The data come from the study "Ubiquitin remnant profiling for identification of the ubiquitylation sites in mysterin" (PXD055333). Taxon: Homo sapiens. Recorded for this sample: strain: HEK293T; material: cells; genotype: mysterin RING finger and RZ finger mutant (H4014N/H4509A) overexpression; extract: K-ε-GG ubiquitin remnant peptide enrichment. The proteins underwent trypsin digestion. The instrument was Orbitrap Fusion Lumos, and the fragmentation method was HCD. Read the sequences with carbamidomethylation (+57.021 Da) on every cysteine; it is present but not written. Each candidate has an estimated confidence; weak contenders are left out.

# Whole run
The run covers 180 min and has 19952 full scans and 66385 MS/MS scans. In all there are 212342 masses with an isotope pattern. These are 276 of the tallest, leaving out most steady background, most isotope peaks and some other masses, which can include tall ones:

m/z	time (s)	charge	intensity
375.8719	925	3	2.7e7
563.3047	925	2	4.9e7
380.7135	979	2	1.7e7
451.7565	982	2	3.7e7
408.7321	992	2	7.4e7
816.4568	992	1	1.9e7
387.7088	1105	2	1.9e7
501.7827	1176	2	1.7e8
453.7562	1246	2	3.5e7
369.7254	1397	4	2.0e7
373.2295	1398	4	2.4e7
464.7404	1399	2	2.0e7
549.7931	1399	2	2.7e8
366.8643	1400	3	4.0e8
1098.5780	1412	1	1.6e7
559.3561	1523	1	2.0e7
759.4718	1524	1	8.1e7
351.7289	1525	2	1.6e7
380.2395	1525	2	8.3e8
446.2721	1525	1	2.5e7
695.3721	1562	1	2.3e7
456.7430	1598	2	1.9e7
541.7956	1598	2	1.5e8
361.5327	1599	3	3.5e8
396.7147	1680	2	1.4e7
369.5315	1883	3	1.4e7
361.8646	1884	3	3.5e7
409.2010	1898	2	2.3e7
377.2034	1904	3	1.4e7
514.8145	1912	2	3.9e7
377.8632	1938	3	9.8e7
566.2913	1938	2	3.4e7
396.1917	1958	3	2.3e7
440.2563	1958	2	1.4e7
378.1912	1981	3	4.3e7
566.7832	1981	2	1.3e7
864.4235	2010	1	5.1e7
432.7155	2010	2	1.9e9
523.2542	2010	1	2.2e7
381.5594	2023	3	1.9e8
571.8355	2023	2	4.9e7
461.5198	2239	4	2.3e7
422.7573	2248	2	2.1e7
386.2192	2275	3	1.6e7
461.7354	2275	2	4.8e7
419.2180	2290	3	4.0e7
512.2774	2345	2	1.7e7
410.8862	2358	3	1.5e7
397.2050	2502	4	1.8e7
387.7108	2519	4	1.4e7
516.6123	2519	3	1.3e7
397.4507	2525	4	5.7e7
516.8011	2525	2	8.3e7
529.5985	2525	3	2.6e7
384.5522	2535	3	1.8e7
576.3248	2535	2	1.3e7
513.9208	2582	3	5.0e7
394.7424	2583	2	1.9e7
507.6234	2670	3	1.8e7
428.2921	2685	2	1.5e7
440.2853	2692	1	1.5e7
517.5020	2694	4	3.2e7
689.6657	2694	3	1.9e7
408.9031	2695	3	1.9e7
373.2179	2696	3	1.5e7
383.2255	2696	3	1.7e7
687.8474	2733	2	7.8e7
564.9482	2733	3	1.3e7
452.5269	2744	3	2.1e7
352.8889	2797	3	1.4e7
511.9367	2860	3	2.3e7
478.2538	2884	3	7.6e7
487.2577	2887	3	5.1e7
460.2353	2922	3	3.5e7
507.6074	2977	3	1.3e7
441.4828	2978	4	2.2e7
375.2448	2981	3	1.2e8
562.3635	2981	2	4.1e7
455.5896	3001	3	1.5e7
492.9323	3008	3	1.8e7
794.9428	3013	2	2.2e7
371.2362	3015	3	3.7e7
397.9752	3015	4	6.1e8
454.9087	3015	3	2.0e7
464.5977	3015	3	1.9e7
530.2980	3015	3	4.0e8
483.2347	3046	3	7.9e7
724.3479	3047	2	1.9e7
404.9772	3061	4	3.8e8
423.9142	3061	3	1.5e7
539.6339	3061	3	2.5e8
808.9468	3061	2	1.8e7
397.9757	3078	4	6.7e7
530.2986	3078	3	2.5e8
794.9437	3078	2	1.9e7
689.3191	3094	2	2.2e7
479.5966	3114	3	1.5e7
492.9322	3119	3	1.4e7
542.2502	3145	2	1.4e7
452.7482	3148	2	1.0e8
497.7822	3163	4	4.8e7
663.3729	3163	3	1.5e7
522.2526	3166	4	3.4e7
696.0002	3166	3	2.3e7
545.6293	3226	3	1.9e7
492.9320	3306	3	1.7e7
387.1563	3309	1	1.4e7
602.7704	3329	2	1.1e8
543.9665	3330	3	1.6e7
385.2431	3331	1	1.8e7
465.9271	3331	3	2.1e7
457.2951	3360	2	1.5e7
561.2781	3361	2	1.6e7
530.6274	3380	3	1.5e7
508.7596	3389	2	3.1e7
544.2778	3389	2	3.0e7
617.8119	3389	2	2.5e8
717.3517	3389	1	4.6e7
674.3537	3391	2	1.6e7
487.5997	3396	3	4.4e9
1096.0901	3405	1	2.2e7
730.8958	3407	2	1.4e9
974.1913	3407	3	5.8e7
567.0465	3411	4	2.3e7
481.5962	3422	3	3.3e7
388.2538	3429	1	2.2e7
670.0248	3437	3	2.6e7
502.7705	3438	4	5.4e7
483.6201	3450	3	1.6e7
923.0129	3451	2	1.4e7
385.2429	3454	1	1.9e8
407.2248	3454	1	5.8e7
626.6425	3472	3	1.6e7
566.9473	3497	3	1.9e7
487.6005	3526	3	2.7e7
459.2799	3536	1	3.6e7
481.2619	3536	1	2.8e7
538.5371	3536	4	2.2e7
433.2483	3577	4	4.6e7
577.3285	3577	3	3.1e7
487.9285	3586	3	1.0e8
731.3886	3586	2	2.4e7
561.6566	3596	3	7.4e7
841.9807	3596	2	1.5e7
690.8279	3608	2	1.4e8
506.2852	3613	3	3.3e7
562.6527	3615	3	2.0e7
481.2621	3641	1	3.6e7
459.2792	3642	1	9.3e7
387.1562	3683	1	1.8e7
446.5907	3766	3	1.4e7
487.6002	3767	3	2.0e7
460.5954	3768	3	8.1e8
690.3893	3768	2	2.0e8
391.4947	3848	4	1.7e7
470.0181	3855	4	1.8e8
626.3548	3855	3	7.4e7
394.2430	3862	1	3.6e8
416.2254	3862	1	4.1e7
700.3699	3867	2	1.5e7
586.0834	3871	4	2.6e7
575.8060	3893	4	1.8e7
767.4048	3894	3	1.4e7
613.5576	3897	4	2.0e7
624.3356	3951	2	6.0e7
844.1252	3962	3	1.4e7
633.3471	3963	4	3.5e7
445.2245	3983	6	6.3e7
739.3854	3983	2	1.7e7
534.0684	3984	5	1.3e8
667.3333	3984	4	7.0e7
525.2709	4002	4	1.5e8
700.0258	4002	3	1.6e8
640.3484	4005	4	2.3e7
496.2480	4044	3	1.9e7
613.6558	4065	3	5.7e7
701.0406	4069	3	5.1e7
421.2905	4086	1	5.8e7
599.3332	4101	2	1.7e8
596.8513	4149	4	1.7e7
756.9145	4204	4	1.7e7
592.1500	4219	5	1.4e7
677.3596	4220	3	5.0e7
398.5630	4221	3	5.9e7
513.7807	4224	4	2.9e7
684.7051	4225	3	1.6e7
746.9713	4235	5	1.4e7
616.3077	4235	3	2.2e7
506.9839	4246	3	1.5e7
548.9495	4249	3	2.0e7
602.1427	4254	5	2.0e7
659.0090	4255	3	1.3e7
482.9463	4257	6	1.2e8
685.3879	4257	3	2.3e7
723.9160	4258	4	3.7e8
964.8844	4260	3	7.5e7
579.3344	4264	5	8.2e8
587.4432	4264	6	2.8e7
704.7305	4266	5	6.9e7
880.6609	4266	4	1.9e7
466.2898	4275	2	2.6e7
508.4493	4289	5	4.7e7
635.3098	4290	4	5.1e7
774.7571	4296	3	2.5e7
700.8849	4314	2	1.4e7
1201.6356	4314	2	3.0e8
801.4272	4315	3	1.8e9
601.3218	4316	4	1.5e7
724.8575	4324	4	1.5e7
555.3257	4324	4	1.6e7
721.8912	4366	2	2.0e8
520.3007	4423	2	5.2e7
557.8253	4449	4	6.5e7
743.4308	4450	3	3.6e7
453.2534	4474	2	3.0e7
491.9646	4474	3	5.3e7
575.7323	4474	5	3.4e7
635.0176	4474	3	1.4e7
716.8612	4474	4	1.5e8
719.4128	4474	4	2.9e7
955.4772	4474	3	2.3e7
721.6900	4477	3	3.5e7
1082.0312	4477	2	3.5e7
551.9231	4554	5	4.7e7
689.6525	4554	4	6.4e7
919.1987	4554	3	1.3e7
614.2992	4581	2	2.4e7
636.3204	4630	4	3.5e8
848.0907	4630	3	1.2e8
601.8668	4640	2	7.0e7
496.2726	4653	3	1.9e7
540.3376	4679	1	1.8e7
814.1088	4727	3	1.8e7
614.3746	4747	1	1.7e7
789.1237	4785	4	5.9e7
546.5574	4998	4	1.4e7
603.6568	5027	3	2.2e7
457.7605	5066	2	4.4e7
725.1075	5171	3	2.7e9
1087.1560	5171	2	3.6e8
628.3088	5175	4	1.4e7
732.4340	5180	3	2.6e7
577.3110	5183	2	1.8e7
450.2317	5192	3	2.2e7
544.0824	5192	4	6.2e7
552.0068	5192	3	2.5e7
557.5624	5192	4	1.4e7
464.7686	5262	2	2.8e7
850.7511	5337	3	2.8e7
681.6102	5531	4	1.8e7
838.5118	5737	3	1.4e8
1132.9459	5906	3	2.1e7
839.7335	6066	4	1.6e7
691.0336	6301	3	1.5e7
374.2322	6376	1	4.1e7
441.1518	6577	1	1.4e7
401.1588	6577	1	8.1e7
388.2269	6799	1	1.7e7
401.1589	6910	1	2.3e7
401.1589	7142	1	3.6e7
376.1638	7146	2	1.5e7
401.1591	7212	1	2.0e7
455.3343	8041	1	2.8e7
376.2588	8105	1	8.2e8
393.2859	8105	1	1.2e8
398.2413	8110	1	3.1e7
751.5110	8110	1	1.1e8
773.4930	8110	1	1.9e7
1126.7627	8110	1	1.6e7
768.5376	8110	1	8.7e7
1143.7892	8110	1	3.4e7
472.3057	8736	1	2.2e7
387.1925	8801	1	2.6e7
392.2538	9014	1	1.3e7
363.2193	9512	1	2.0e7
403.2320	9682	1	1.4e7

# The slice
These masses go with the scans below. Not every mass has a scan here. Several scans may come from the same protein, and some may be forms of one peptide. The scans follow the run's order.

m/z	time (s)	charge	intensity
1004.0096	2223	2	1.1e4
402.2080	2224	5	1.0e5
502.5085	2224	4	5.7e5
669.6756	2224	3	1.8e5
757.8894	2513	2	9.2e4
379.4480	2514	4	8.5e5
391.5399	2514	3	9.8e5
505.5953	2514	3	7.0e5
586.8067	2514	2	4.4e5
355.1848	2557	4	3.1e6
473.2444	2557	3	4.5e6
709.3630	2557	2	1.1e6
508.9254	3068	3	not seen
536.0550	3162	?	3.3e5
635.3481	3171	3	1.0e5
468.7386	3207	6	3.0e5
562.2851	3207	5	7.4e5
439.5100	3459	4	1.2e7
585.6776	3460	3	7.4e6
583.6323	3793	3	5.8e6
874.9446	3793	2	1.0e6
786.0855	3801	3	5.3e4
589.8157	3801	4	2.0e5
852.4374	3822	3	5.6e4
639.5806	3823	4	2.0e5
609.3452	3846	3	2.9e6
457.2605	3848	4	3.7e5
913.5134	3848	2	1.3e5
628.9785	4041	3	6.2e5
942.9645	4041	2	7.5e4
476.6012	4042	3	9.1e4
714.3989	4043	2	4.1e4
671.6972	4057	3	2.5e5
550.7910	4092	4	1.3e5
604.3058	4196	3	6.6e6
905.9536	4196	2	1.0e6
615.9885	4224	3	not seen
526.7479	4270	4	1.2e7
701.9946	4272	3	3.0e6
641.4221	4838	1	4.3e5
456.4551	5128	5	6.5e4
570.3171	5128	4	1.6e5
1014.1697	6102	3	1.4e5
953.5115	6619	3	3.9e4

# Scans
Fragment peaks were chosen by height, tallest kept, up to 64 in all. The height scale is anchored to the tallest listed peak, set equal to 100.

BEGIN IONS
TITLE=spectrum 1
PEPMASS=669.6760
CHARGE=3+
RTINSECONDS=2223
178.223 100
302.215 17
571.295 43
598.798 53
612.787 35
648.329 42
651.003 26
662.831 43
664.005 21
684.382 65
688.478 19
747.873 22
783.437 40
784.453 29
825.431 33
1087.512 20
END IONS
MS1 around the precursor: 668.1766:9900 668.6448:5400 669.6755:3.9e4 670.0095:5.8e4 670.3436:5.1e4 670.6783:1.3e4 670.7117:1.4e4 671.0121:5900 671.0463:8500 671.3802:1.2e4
Proposed sequence: DK(+114.04)ADRTQTGHVLGNPQR [very likely]
From: E3 ubiquitin-protein ligase RNF213 (RNF213, Q63HN8)
Ion assignments: y5 at 571.295, b10²⁺ at 612.787, p-NH3³⁺ at 664.005, y6 at 684.382, y7 at 783.437, y15²⁺ at 825.431, b9 at 1087.512

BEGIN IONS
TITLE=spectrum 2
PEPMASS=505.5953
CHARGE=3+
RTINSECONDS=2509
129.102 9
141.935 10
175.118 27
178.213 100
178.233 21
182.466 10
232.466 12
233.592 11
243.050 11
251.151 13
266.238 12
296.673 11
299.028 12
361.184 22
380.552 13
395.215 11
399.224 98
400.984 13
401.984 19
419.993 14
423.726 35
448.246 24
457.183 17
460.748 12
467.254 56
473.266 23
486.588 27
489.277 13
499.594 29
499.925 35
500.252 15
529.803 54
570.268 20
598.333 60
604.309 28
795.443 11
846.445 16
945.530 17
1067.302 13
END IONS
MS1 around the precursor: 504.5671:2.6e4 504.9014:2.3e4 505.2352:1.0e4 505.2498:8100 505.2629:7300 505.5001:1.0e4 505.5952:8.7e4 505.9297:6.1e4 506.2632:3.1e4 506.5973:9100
Proposed sequence: DGFHLVK(+114.04)DKADR [near certain]
From: E3 ubiquitin-protein ligase RNF213 (RNF213, Q63HN8)
Ion assignments: y1 at 175.118, internal-HL at 251.151, y3 at 361.184, y9³⁺ at 399.224, y6²⁺ at 423.726, y10³⁺ at 448.246, b4 at 457.183, y11³⁺ at 467.254, y7²⁺ at 473.266, y4 at 489.277, p-H2O³⁺ at 499.594, p-NH3³⁺ at 499.925, y8²⁺ at 529.803, b5 at 570.268, y9²⁺ at 598.333, y5 at 604.309, y6 at 846.445

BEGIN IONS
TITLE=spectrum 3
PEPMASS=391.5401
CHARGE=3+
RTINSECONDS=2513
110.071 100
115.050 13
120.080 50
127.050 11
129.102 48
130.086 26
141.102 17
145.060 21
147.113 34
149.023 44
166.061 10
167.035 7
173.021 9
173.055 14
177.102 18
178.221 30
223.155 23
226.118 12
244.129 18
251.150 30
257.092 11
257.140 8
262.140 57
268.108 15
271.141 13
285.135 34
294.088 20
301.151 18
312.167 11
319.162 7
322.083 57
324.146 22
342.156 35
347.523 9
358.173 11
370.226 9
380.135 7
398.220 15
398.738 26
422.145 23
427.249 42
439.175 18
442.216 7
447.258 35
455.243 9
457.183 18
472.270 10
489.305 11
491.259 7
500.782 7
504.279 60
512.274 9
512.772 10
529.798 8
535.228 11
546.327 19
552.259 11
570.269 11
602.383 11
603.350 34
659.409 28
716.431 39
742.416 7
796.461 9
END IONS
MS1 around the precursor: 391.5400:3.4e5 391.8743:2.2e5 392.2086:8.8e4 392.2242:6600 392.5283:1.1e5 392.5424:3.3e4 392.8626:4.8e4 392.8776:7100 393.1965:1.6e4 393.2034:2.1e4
Against scan 2, this peptide measures about 342.17 Da lighter. Recurring here: that scan's b4 and b5. Moved by the same mass, divided by the ion's charge: that scan's y4 to 147.113 (y1 here), y5 to 262.140 (y2 here), y6 to 504.279 (y3 here), y9²⁺ to 427.249 (y6²⁺ here).
Proposed sequence: DGFHLVK(+114.04)DK [near certain]
From: E3 ubiquitin-protein ligase RNF213 (RNF213, Q63HN8)
Ion assignments: H immonium at 110.071, F immonium at 120.080, y1-H2O at 129.102, y1-NH3 at 130.086, a2 at 145.060, y1 at 147.113, b2 at 173.055, internal-HL-CO at 223.155, y2-H2O at 244.129, internal-HL at 251.150, internal-FH-CO at 257.140, y2 at 262.140, internal-FH at 285.135, internal-GFH at 342.156, internal-K(+114.04)D at 358.173, internal-FHL at 398.220, y6²⁺ at 427.249, b4-H2O at 439.175, internal-GFHL at 455.243, b4 at 457.183, y7²⁺ at 500.782, y3 at 504.279, b5-H2O at 552.259, b5 at 570.269, y4 at 603.350, y5 at 716.431

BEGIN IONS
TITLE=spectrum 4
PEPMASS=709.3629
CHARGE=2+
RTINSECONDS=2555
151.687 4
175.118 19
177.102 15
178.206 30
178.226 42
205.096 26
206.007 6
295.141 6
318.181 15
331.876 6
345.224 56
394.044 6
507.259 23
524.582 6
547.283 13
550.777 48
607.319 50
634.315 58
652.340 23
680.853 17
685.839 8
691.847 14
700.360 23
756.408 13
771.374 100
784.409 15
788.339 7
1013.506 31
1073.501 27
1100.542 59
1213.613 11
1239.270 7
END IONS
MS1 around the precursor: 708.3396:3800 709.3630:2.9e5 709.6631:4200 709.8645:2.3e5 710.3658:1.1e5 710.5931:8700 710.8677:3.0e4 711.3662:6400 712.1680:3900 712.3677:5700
Proposed sequence: GFLSK(+114.04)HSSDGLR [near certain]
From: E3 ubiquitin-protein ligase RNF213 (RNF213, Q63HN8)
Ion assignments: y1 at 175.118, a2 at 177.102, b2 at 205.096, b3 at 318.181, y3 at 345.224, y8²⁺ at 507.259, y5 at 547.283, y9²⁺ at 550.777, y10²⁺ at 607.319, y6 at 634.315, y11²⁺ at 680.853, p-H2O²⁺ at 700.360, y7 at 771.374, b6 at 784.409, y8 at 1013.506, b9 at 1073.501, y9 at 1100.542

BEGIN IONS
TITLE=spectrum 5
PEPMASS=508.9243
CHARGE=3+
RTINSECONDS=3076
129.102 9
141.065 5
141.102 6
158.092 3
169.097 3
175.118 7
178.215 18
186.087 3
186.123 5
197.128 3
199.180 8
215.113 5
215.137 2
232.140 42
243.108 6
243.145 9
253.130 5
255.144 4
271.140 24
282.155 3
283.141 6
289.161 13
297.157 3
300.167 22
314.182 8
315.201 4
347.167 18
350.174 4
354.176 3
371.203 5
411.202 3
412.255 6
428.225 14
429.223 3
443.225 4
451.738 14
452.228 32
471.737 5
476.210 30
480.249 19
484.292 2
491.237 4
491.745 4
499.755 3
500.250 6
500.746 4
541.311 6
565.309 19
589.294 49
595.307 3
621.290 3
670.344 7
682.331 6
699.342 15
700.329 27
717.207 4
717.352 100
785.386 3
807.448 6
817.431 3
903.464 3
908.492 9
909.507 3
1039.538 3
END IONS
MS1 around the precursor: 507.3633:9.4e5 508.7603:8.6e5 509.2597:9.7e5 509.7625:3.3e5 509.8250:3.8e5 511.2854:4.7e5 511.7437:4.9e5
Proposed sequence: GGAGVGSMTK(+114.04)IYGGR [near certain]
From: Small ribosomal subunit protein eS19 (RPS19, P39019)
Ion assignments: a3 at 158.092, y1 at 175.118, b3 at 186.087, y2-NH3 at 215.113, y2 at 232.140, b4 at 243.108, y3 at 289.161, y4 at 452.228, y5 at 565.309, y12²⁺ at 670.344, y6 at 807.448, y7 at 908.492, y8 at 1039.538

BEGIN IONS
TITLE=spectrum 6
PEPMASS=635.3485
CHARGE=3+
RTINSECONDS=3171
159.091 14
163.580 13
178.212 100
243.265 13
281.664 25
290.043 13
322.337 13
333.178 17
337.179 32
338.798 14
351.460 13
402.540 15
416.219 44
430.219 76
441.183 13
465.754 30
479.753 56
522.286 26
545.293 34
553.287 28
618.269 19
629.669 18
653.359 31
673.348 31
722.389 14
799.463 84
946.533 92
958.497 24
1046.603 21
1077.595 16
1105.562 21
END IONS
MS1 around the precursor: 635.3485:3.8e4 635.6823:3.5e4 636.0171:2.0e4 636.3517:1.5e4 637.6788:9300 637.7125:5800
Proposed sequence: PGRPHQWVFPK(+114.04)DVVK [likely] / PGRPHQWVFPKDVVK(+114.04) [long shot]
These differ only in where the modification sits.
From: E3 ubiquitin-protein ligase RNF213 (RNF213, Q63HN8)
Ion assignments under the best match: W immonium at 159.091, b6²⁺ at 337.179, b7²⁺ at 430.219, b8²⁺ at 479.753, b5 at 545.293, b9²⁺ at 553.287, p-NH3³⁺ at 629.669, internal-PK(+114.04)DVV at 653.359, b6 at 673.348, y6 at 799.463, y7 at 946.533, b8 at 958.497, b9 at 1105.562

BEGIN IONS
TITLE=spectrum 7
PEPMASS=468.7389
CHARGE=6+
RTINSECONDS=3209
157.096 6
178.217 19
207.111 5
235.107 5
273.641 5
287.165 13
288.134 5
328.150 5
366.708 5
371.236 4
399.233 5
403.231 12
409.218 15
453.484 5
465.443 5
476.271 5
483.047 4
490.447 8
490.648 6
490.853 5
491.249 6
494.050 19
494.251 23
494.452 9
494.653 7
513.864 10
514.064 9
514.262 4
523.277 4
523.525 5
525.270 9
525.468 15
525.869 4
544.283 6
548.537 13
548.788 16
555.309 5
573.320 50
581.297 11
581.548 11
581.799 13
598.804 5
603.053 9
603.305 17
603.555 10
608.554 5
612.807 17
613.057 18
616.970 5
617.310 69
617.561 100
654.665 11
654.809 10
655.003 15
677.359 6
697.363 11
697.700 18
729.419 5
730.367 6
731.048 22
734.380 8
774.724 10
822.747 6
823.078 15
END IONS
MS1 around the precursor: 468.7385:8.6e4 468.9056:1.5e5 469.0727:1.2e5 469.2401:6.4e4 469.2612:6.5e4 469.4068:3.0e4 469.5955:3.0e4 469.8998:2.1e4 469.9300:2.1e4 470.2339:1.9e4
Proposed sequence: GGAGVGSMTKIYGGRQRNGVMPSHFSR [very likely]
From: Small ribosomal subunit protein eS19 (RPS19, P39019)
Ion assignments: y4²⁺ at 273.641, y3 at 409.218, y16³⁺ at 616.970, y17³⁺ at 654.665, y17³⁺ isotope at 655.003, y18³⁺ at 697.363, y18³⁺ isotope at 697.700, y6 at 730.367, y19³⁺ at 731.048, y20³⁺ at 774.724, y22³⁺ at 822.747, y22³⁺ isotope at 823.078

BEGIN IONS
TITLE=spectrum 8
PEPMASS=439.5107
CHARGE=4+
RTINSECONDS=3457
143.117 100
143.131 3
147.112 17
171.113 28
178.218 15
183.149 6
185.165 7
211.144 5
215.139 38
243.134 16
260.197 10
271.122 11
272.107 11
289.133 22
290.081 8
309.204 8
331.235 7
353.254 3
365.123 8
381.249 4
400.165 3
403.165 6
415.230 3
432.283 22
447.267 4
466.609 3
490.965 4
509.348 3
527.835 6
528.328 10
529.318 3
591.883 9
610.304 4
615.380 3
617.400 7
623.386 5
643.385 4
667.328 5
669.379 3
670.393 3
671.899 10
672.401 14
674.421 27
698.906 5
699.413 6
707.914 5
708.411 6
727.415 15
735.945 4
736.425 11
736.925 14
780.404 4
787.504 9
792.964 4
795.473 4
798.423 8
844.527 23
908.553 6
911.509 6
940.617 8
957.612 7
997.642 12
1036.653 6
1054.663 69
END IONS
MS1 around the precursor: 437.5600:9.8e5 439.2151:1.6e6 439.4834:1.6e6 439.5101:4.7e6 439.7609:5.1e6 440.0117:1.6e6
Proposed sequence: AVLECKPLGIK(+114.04)TALK [near certain]
From: E3 ubiquitin-protein ligase RNF213 (RNF213, Q63HN8)
Ion assignments: a2 at 143.117, y1 at 147.112, b2 at 171.113, internal-PL-CO at 183.149, internal-PL at 211.144, internal-LE-CO at 215.139, internal-LE at 243.134, y2 at 260.197, internal-CK at 289.133, internal-EC at 290.081, y3 at 331.235, internal-PLGI at 381.249, internal-LEC at 403.165, internal-K(+114.04)TA at 415.230, y4 at 432.283, y9²⁺ at 527.835, y10²⁺ at 591.883, internal-PLGIK(+114.04) at 623.386, y11²⁺ at 671.899, y11²⁺ isotope at 672.401, y5 at 674.421, y12-H2O²⁺ at 727.415, y12²⁺ at 736.425, y12²⁺ isotope at 736.925, b7-H2O at 780.404, y6 at 787.504, y13²⁺ at 792.964, b7 at 798.423, y7 at 844.527, b8 at 911.509, y8 at 957.612, y9-H2O at 1036.653, y9 at 1054.663

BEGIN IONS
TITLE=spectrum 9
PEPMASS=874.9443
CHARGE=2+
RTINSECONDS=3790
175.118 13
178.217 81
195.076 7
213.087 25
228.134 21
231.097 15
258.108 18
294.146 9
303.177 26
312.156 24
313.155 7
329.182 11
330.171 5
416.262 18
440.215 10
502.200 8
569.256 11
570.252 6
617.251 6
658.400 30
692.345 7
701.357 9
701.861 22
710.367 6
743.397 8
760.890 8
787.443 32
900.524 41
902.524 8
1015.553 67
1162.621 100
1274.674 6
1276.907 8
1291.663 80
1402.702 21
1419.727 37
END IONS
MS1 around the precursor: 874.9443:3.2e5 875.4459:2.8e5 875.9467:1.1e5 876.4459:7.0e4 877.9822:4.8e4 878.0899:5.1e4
Proposed sequence: ETVQEFDLEK(+114.04)IQR [near certain]
From: E3 ubiquitin-protein ligase RNF213 (RNF213, Q63HN8)
Ion assignments: y1 at 175.118, b2-H2O at 213.087, internal-VQ at 228.134, b2 at 231.097, internal-QE at 258.108, y2 at 303.177, b3-H2O at 312.156, internal-TVQ at 329.182, b3 at 330.171, y3 at 416.262, b4-H2O at 440.215, b5-H2O at 569.256, y4 at 658.400, y10-H2O²⁺ at 701.357, y10-NH3²⁺ at 701.861, y10²⁺ at 710.367, y5 at 787.443, y6 at 900.524, y7 at 1015.553, y8 at 1162.621, y9 at 1291.663, y10-NH3 at 1402.702, y10 at 1419.727

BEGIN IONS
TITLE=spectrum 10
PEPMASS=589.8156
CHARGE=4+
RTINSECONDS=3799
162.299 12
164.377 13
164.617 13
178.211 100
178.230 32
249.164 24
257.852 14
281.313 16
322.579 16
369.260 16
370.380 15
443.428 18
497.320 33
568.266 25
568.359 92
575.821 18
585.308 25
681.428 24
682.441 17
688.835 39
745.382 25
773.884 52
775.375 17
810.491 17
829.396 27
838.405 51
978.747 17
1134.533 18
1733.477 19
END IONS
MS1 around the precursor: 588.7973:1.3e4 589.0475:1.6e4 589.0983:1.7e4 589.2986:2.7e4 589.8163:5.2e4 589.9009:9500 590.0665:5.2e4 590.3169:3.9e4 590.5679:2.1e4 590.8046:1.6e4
Proposed sequence: RVLQALEGLK(+114.04)MVEKDQDGGR [very likely]
From: Small ribosomal subunit protein eS19 (RPS19, P39019)
Ion assignments: b4²⁺ at 249.164, b3 at 369.260, b4 at 497.320, b5 at 568.359, p-H2O⁴⁺ at 585.308, b6 at 681.428, y11²⁺ at 688.835, y12²⁺ at 745.382, y13²⁺ at 773.884, y7 at 775.375, b7 at 810.491, y14-H2O²⁺ at 829.396, y14²⁺ at 838.405, y10 at 1134.533

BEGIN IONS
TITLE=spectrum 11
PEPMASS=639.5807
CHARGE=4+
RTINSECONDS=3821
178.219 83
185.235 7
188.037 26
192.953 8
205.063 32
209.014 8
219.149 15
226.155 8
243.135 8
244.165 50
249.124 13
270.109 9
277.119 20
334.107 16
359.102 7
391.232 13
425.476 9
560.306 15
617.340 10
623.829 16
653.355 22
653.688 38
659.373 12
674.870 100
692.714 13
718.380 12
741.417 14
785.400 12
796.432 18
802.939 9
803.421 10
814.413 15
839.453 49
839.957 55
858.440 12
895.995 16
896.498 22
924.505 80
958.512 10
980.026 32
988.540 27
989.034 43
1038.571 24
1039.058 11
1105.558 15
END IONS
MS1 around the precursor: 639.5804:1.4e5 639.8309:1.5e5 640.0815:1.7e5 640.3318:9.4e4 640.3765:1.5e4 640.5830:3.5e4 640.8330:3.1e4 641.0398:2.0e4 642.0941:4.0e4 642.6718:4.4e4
Proposed sequence: GM(+15.99)EFVQGLSK(+114.04)PGRPHQWVFPK [near certain]
From: E3 ubiquitin-protein ligase RNF213 (RNF213, Q63HN8)
Ion assignments: b2 at 205.063, y2-H2O at 226.155, y2 at 244.165, internal-EF-CO at 249.124, b3-CH4SO at 270.109, internal-EF at 277.119, b3 at 334.107, y3 at 391.232, y11²⁺ at 674.870, y18³⁺ at 741.417, b8-CH4SO at 814.413, y13²⁺ at 839.453, y13²⁺ isotope at 839.957, y14²⁺ at 895.995, y14²⁺ isotope at 896.498, y15²⁺ at 924.505, y16-NH3²⁺ at 980.026, y16²⁺ at 988.540, y16²⁺ isotope at 989.034, y8 at 1038.571

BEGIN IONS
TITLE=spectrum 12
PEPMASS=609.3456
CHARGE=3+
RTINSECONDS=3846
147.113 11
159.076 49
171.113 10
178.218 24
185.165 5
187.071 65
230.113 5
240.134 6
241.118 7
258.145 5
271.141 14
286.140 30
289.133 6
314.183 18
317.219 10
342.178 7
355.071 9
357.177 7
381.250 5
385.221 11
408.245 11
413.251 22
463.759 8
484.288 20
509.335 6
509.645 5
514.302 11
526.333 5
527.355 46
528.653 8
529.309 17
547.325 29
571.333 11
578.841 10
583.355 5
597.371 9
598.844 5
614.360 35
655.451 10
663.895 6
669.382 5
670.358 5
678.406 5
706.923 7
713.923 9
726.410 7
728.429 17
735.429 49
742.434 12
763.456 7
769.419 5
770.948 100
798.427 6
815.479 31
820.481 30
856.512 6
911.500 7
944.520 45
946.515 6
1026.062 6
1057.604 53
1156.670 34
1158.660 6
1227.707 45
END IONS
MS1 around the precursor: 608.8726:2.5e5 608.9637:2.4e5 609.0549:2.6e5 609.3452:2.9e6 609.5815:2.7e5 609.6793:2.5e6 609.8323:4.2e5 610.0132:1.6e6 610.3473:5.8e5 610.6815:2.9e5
Proposed sequence: DAVAK(+114.04)AVLECKPLGIK [near certain]
From: E3 ubiquitin-protein ligase RNF213 (RNF213, Q63HN8)
Ion assignments: y1 at 147.113, a2 at 159.076, internal-AV at 171.113, b2 at 187.071, a3 at 258.145, b3 at 286.140, internal-CK at 289.133, internal-AK(+114.04) at 314.183, y3 at 317.219, b4 at 357.177, internal-PLGI at 381.250, internal-AK(+114.04)A at 385.221, y7²⁺ at 408.245, internal-VAK(+114.04) at 413.251, y8-H2O²⁺ at 463.759, internal-AVAK(+114.04) at 484.288, y13³⁺ at 514.302, internal-K(+114.04)AVL at 526.333, y5 at 527.355, y9²⁺ at 529.309, y14³⁺ at 547.325, y10²⁺ at 578.841, y11²⁺ at 614.360, y6 at 655.451, b6 at 670.358, y12²⁺ at 735.429, b7 at 769.419, y13²⁺ at 770.948, y7 at 815.479, y14²⁺ at 820.481, y8 at 944.520, y9 at 1057.604, y10 at 1156.670, y11 at 1227.707

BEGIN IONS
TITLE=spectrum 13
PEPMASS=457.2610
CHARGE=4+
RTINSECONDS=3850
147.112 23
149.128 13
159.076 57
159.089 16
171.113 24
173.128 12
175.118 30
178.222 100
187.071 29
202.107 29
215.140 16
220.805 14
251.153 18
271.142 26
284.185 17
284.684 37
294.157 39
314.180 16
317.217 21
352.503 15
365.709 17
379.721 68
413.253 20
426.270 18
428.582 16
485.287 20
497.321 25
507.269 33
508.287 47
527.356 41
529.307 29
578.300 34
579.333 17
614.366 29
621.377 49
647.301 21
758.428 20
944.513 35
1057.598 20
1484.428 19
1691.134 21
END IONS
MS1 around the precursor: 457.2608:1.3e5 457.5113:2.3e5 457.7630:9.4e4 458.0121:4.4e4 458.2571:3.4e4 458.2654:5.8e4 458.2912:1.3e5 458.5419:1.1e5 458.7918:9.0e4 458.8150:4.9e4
The same neutral mass as scan 12, at another charge and at about the same time. Shared peaks include scan 12's b2, y1, y3, y5, y8, y9, y9²⁺ and y11²⁺.
Proposed sequence: DAVAK(+114.04)AVLECKPLGIK [very likely]
From: E3 ubiquitin-protein ligase RNF213 (RNF213, Q63HN8)
Ion assignments: y1 at 147.112, a2 at 159.076, b2 at 187.071, y3 at 317.217, internal-VAK(+114.04) at 413.253, y5 at 527.356, y9²⁺ at 529.307, y11²⁺ at 614.366, y8 at 944.513, y9 at 1057.598

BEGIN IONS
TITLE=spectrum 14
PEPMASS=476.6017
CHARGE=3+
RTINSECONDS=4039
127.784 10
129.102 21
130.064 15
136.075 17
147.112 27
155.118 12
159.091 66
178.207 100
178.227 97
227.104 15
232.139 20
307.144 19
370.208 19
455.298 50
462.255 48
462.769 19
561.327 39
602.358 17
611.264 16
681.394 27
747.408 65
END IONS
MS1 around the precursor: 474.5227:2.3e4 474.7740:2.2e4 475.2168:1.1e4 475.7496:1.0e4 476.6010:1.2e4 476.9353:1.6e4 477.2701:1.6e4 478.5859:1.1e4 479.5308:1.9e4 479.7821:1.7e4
Proposed sequence: LK(+114.04)VPEWVDTVK [near certain]
From: Small ribosomal subunit protein eS19 (RPS19, P39019)
Ion assignments: y1-H2O at 129.102, y1 at 147.112, W immonium at 159.091, internal-PE at 227.104, b3 at 455.298, y4 at 462.255, y5 at 561.327, b5 at 681.394, y6 at 747.408

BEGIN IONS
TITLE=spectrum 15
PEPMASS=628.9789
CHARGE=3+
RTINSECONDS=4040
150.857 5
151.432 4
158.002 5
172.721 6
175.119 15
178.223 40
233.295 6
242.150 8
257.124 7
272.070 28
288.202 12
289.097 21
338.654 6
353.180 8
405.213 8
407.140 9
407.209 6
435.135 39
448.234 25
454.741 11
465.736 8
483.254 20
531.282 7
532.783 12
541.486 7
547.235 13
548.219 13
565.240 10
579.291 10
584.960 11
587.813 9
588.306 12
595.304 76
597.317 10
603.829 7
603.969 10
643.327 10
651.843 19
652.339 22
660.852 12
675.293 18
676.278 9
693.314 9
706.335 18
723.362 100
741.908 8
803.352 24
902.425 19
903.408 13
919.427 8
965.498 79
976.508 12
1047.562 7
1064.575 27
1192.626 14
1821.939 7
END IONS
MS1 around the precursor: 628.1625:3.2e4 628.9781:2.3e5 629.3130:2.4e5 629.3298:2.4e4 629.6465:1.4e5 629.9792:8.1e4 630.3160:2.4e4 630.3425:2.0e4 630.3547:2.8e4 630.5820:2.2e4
Proposed sequence: QCYLQQVK(+114.04)QFCIR [near certain]
From: E3 ubiquitin-protein ligase RNF213 (RNF213, Q63HN8)
Ion assignments: y1 at 175.119, internal-LQ at 242.150, internal-QQ at 257.124, b2-NH3 at 272.070, y2 at 288.202, b2 at 289.097, internal-YLQ at 405.213, b3-NH3 at 435.135, y3 at 448.234, y6²⁺ at 483.254, y7²⁺ at 532.783, b4-H2O at 547.235, b4-NH3 at 548.219, b4 at 565.240, y8-NH3²⁺ at 588.306, y4 at 595.304, y9-NH3²⁺ at 652.339, y9²⁺ at 660.852, b5-H2O at 675.293, b5-NH3 at 676.278, y5-NH3 at 706.335, y5 at 723.362, b6-H2O at 803.352, b7-H2O at 902.425, b7-NH3 at 903.408, y6 at 965.498, y7 at 1064.575, y8 at 1192.626

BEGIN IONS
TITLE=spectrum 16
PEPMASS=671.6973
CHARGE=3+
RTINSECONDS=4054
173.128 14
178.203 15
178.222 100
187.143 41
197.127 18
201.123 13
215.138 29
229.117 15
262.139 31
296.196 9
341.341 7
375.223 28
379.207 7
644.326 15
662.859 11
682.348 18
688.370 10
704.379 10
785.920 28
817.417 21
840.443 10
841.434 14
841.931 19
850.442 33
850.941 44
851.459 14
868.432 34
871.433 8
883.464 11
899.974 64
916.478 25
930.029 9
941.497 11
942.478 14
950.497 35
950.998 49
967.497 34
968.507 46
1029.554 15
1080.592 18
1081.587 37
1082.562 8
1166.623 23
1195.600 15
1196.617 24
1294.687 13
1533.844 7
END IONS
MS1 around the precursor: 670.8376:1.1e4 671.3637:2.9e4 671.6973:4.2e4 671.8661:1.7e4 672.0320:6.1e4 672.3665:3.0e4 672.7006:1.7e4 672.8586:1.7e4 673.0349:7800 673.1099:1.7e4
Proposed sequence: ITVEYLQHIVEQK(+114.04)NGK [likely] / ITVEYLQHIVEQKNGK(+114.04) [long shot]
These differ only in where the modification sits.
From: E3 ubiquitin-protein ligase RNF213 (RNF213, Q63HN8)
Ion assignments under the best match: internal-TV-CO at 173.128, a2 at 187.143, b2-H2O at 197.127, internal-TV at 201.123, b2 at 215.138, internal-VE at 229.117, b3-H2O at 296.196, internal-LQH at 379.207, y5 at 688.370, y11²⁺ at 704.379, y12²⁺ at 785.920, y6 at 817.417, y13-H2O²⁺ at 841.434, y13-NH3²⁺ at 841.931, y13²⁺ at 850.442, y13²⁺ isotope at 850.941, y14²⁺ at 899.974, y7 at 916.478, y15-H2O²⁺ at 941.497, y15²⁺ at 950.497, y15²⁺ isotope at 950.998, b8-NH3 at 967.497, y8 at 1029.554, y9 at 1166.623, y10 at 1294.687

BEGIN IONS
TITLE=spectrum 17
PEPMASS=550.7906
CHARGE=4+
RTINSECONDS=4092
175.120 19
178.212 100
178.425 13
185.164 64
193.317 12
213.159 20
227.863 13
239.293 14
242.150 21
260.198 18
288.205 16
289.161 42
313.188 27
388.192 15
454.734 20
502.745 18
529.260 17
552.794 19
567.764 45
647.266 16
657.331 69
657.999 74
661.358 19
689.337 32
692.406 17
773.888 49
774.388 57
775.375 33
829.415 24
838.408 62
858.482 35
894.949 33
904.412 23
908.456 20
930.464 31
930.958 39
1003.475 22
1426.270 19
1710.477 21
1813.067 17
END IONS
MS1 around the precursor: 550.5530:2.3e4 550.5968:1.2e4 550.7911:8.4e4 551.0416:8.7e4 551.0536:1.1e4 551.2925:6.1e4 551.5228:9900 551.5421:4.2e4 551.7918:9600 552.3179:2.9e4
Against scan 10, the neutral mass is about 156.10 Da lighter. The peaks in common include that scan's y7, y13²⁺ and y14²⁺. Moved by the same mass: that scan's b3 to 213.159 (b2 here).
Proposed sequence: VLQALEGLK(+114.04)MVEKDQDGGR [near certain]
From: Small ribosomal subunit protein eS19 (RPS19, P39019)
Ion assignments: y1 at 175.120, a2 at 185.164, b2 at 213.159, internal-LQ at 242.150, y3 at 289.161, internal-LQA at 313.188, y7²⁺ at 388.192, y10²⁺ at 567.764, y6 at 647.266, y13²⁺ at 773.888, y13²⁺ isotope at 774.388, y7 at 775.375, y14-H2O²⁺ at 829.415, y14²⁺ at 838.408, y15²⁺ at 894.949, y8 at 904.412, y16²⁺ at 930.464, y9 at 1003.475

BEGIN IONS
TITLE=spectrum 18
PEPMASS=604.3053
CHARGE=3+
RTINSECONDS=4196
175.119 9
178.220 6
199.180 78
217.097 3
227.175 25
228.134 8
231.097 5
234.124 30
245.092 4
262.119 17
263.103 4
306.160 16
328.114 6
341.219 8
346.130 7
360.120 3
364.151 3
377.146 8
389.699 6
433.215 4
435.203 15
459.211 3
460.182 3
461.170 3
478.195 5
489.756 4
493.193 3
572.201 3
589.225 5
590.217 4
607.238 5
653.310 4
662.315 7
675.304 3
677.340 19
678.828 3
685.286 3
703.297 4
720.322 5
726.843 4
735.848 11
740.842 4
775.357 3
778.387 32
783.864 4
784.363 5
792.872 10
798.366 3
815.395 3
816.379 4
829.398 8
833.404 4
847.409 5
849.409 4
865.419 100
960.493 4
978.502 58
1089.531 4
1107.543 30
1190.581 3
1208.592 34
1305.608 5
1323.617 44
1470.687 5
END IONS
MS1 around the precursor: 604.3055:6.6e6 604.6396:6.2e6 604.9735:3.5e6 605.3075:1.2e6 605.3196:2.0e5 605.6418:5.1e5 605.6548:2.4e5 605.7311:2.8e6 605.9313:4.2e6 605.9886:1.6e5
Proposed sequence: LLNFDTELSTK(+114.04)EMR [near certain]
From: E3 ubiquitin-protein ligase RNF213 (RNF213, Q63HN8)
Ion assignments: y1 at 175.119, a2 at 199.180, b2 at 227.175, internal-LN at 228.134, internal-TE at 231.097, internal-NF-CO at 234.124, internal-NF at 262.119, internal-FD at 263.103, y2 at 306.160, b3 at 341.219, internal-FDT at 364.151, internal-NFD at 377.146, y5²⁺ at 389.699, y6²⁺ at 433.215, y3 at 435.203, internal-DTEL at 459.211, internal-NFDT at 478.195, y7²⁺ at 489.756, internal-FDTE at 493.193, y10-H2O²⁺ at 653.310, y10²⁺ at 662.315, y4 at 677.340, y11-H2O²⁺ at 726.843, y11²⁺ at 735.848, y5 at 778.387, y12-H2O²⁺ at 783.864, y12-NH3²⁺ at 784.363, y12²⁺ at 792.872, b7-H2O at 815.395, b7-NH3 at 816.379, b7 at 833.404, y6-H2O at 847.409, y13²⁺ at 849.409, y6 at 865.419, y7-H2O at 960.493, y7 at 978.502, y8-H2O at 1089.531, y8 at 1107.543, y9-H2O at 1190.581, y9 at 1208.592, y10-H2O at 1305.608, y10 at 1323.617, y11 at 1470.687

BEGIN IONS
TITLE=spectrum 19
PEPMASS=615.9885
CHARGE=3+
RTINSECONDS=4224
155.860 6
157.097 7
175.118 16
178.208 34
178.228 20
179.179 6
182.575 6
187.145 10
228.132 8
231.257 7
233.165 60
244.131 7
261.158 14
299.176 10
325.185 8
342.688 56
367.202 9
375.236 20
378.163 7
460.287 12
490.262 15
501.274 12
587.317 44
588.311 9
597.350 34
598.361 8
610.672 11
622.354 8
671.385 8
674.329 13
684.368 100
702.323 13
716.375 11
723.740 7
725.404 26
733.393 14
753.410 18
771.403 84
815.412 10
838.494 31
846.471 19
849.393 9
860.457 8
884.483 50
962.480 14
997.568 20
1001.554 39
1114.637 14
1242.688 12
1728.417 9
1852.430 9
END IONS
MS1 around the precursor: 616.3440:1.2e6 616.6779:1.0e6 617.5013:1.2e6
Proposed sequence: FIGECK(+114.04)ILSPPDISR [near certain]
From: E3 ubiquitin-protein ligase RNF213 (RNF213, Q63HN8)
Ion assignments: y1 at 175.118, a2 at 233.165, b2 at 261.158, y6²⁺ at 342.688, y3 at 375.236, y4 at 490.262, y5 at 587.317, y6 at 684.368, y7 at 771.403, b6 at 849.393, y8 at 884.483, b7 at 962.480, y9 at 997.568
Apparently also in the isolation window: KDVYVQLYLQHLTAR, charge 3, m/z 616.34; its peaks: b2 at 244.131, y4 at 460.287, y5 at 597.350, y6 at 725.404, b6 at 733.393, y7 at 838.494, b7 at 846.471, y8 at 1001.554, y9 at 1114.637, y10 at 1242.688

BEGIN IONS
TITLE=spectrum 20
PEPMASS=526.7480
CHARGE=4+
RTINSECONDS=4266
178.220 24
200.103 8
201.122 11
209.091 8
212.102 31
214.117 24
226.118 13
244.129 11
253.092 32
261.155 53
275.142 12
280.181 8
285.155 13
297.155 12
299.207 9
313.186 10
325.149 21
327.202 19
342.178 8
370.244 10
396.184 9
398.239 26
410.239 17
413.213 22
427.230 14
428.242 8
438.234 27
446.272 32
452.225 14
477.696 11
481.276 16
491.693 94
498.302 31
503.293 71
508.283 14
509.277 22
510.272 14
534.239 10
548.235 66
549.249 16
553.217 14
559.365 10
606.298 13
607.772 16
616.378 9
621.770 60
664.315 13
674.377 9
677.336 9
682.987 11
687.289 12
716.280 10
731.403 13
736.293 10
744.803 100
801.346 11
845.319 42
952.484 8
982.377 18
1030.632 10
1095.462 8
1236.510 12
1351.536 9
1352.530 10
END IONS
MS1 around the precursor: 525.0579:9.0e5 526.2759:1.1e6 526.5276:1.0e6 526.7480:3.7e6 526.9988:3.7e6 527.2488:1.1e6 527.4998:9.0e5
Proposed sequence: HDWNYEHLFMDIK(+114.04)NK [near certain]
From: E3 ubiquitin-protein ligase RNF213 (RNF213, Q63HN8)
Ion assignments: y2-NH3 at 244.129, b2 at 253.092, y2 at 261.155, b7²⁺ at 491.693, y3 at 503.293, b8²⁺ at 548.235, b4 at 553.217, y4 at 616.378, b9²⁺ at 621.770, b10²⁺ at 687.289, b5 at 716.280, y5 at 731.403, b11-NH3²⁺ at 736.293, b11²⁺ at 744.803, b12²⁺ at 801.346, b6 at 845.319, b7 at 982.377, b8 at 1095.462

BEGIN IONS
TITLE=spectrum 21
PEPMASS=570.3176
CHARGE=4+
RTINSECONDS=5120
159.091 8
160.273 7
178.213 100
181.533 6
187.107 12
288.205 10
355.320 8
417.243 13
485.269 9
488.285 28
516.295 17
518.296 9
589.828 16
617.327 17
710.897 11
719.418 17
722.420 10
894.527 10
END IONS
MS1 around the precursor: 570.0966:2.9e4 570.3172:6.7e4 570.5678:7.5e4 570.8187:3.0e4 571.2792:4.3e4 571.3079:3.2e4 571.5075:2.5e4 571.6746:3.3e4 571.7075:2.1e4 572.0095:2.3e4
Proposed sequence: ERVPILWHFLQK(+114.04)EAELR [very likely]
From: E3 ubiquitin-protein ligase RNF213 (RNF213, Q63HN8)
Ion assignments: W immonium at 159.091, y2 at 288.205, y3 at 417.243, y4 at 488.285, b8²⁺ at 516.295, b9²⁺ at 589.828, y5 at 617.327, b7 at 894.527

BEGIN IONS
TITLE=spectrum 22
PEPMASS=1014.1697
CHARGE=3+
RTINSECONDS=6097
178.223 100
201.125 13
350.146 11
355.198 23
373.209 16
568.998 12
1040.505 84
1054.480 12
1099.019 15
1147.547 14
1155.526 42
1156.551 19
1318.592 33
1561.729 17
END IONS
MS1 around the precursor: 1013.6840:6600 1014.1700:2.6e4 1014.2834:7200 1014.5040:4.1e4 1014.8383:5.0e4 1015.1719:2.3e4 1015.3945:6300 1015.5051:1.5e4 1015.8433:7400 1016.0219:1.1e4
Proposed sequence: SALTVQFVTGSFIEK(+114.04)YDPTIEDFYR [toss-up]
From: Ras-related protein Rap-2b (RAP2B, P61225), if the peptide is right
Ion assignments: internal-TV at 201.125, b4-H2O at 355.198, b4 at 373.209, y8 at 1040.505, y18²⁺ at 1147.547, y9 at 1155.526, y10 at 1318.592

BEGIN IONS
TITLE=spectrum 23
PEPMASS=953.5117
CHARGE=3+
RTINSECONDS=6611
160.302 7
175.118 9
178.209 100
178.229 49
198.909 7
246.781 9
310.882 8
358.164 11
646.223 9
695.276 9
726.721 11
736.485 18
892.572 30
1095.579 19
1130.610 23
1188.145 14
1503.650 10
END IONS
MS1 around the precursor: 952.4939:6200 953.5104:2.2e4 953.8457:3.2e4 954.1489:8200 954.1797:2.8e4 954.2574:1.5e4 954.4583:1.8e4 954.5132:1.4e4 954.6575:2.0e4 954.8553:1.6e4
Proposed sequence: DLEQLAK(+114.04)MLGHSADETIGVVHLVLR [toss-up]
From: E3 ubiquitin-protein ligase RNF213 (RNF213, Q63HN8), if the peptide is right
Ion assignments: y1 at 175.118, b3 at 358.164, y6 at 736.485, y8 at 892.572, y20²⁺ at 1130.610

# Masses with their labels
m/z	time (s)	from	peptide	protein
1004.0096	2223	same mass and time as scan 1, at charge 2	DK(+114.04)ADRTQTGHVLGNPQR	RNF213
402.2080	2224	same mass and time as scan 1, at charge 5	DK(+114.04)ADRTQTGHVLGNPQR	RNF213
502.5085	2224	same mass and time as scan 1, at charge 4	DK(+114.04)ADRTQTGHVLGNPQR	RNF213
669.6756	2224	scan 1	DK(+114.04)ADRTQTGHVLGNPQR	RNF213
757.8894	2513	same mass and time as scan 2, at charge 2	DGFHLVK(+114.04)DKADR	RNF213
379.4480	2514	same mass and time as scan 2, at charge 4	DGFHLVK(+114.04)DKADR	RNF213
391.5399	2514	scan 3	DGFHLVK(+114.04)DK	RNF213
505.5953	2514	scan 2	DGFHLVK(+114.04)DKADR	RNF213
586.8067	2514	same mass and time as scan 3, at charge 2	DGFHLVK(+114.04)DK	RNF213
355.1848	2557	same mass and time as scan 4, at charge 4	GFLSK(+114.04)HSSDGLR	RNF213
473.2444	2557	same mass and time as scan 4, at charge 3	GFLSK(+114.04)HSSDGLR	RNF213
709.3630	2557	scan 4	GFLSK(+114.04)HSSDGLR	RNF213
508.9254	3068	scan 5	GGAGVGSMTK(+114.04)IYGGR	RPS19
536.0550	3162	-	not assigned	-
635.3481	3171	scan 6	PGRPHQWVFPK(+114.04)DVVK (site uncertain)	RNF213
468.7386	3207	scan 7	GGAGVGSMTKIYGGRQRNGVMPSHFSR	RPS19
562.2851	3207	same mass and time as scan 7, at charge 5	GGAGVGSMTKIYGGRQRNGVMPSHFSR	RPS19
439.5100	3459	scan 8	AVLECKPLGIK(+114.04)TALK	RNF213
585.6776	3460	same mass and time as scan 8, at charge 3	AVLECKPLGIK(+114.04)TALK	RNF213
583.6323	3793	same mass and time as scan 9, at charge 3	ETVQEFDLEK(+114.04)IQR	RNF213
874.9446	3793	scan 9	ETVQEFDLEK(+114.04)IQR	RNF213
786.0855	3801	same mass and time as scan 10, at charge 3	RVLQALEGLK(+114.04)MVEKDQDGGR	RPS19
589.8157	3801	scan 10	RVLQALEGLK(+114.04)MVEKDQDGGR	RPS19
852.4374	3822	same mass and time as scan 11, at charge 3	GM(+15.99)EFVQGLSK(+114.04)PGRPHQWVFPK	RNF213
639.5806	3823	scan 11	GM(+15.99)EFVQGLSK(+114.04)PGRPHQWVFPK	RNF213
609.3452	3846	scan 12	DAVAK(+114.04)AVLECKPLGIK	RNF213
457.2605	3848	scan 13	DAVAK(+114.04)AVLECKPLGIK	RNF213
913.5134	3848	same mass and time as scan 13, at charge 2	DAVAK(+114.04)AVLECKPLGIK	RNF213
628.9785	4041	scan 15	QCYLQQVK(+114.04)QFCIR	RNF213
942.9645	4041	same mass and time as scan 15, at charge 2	QCYLQQVK(+114.04)QFCIR	RNF213
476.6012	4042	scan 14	LK(+114.04)VPEWVDTVK	RPS19
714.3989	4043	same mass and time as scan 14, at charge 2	LK(+114.04)VPEWVDTVK	RPS19
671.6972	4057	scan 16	ITVEYLQHIVEQK(+114.04)NGK (site uncertain)	RNF213
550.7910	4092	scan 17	VLQALEGLK(+114.04)MVEKDQDGGR	RPS19
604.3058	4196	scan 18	LLNFDTELSTK(+114.04)EMR	RNF213
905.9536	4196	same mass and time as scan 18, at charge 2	LLNFDTELSTK(+114.04)EMR	RNF213
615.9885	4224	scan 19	FIGECK(+114.04)ILSPPDISR	RNF213
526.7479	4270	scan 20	HDWNYEHLFMDIK(+114.04)NK	RNF213
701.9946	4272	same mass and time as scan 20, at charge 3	HDWNYEHLFMDIK(+114.04)NK	RNF213
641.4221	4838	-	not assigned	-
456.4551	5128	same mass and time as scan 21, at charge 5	ERVPILWHFLQK(+114.04)EAELR	RNF213
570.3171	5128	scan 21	ERVPILWHFLQK(+114.04)EAELR	RNF213
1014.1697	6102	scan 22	SALTVQFVTGSFIEK(+114.04)YDPTIEDFYR (uncertain)	RAP2B, if the peptide is right
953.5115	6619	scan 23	DLEQLAK(+114.04)MLGHSADETIGVVHLVLR (uncertain)	RNF213, if the peptide is right

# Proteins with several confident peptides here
- Scans 1, 2, 3, 4, 6, 8, 9, 11, 12, 13, 15, 16, 18, 19, 20 and 21: 15 peptides of E3 ubiquitin-protein ligase RNF213 (RNF213, Q63HN8). These scans cover residues 4257-4269, 4288-4312, 4339-4358, 4403-4417, 4541-4564, 4661-4674, 4747-4779, 4811-4822, 4946-4958 and 4983-4997 of its 5207 residues. Scan 23 may belong here too.
- Scans 5, 7, 10, 14 and 17: 5 peptides of Small ribosomal subunit protein eS19 (RPS19, P39019). These scans cover residues 28-38, 68-94 and 102-121 of its 145 residues.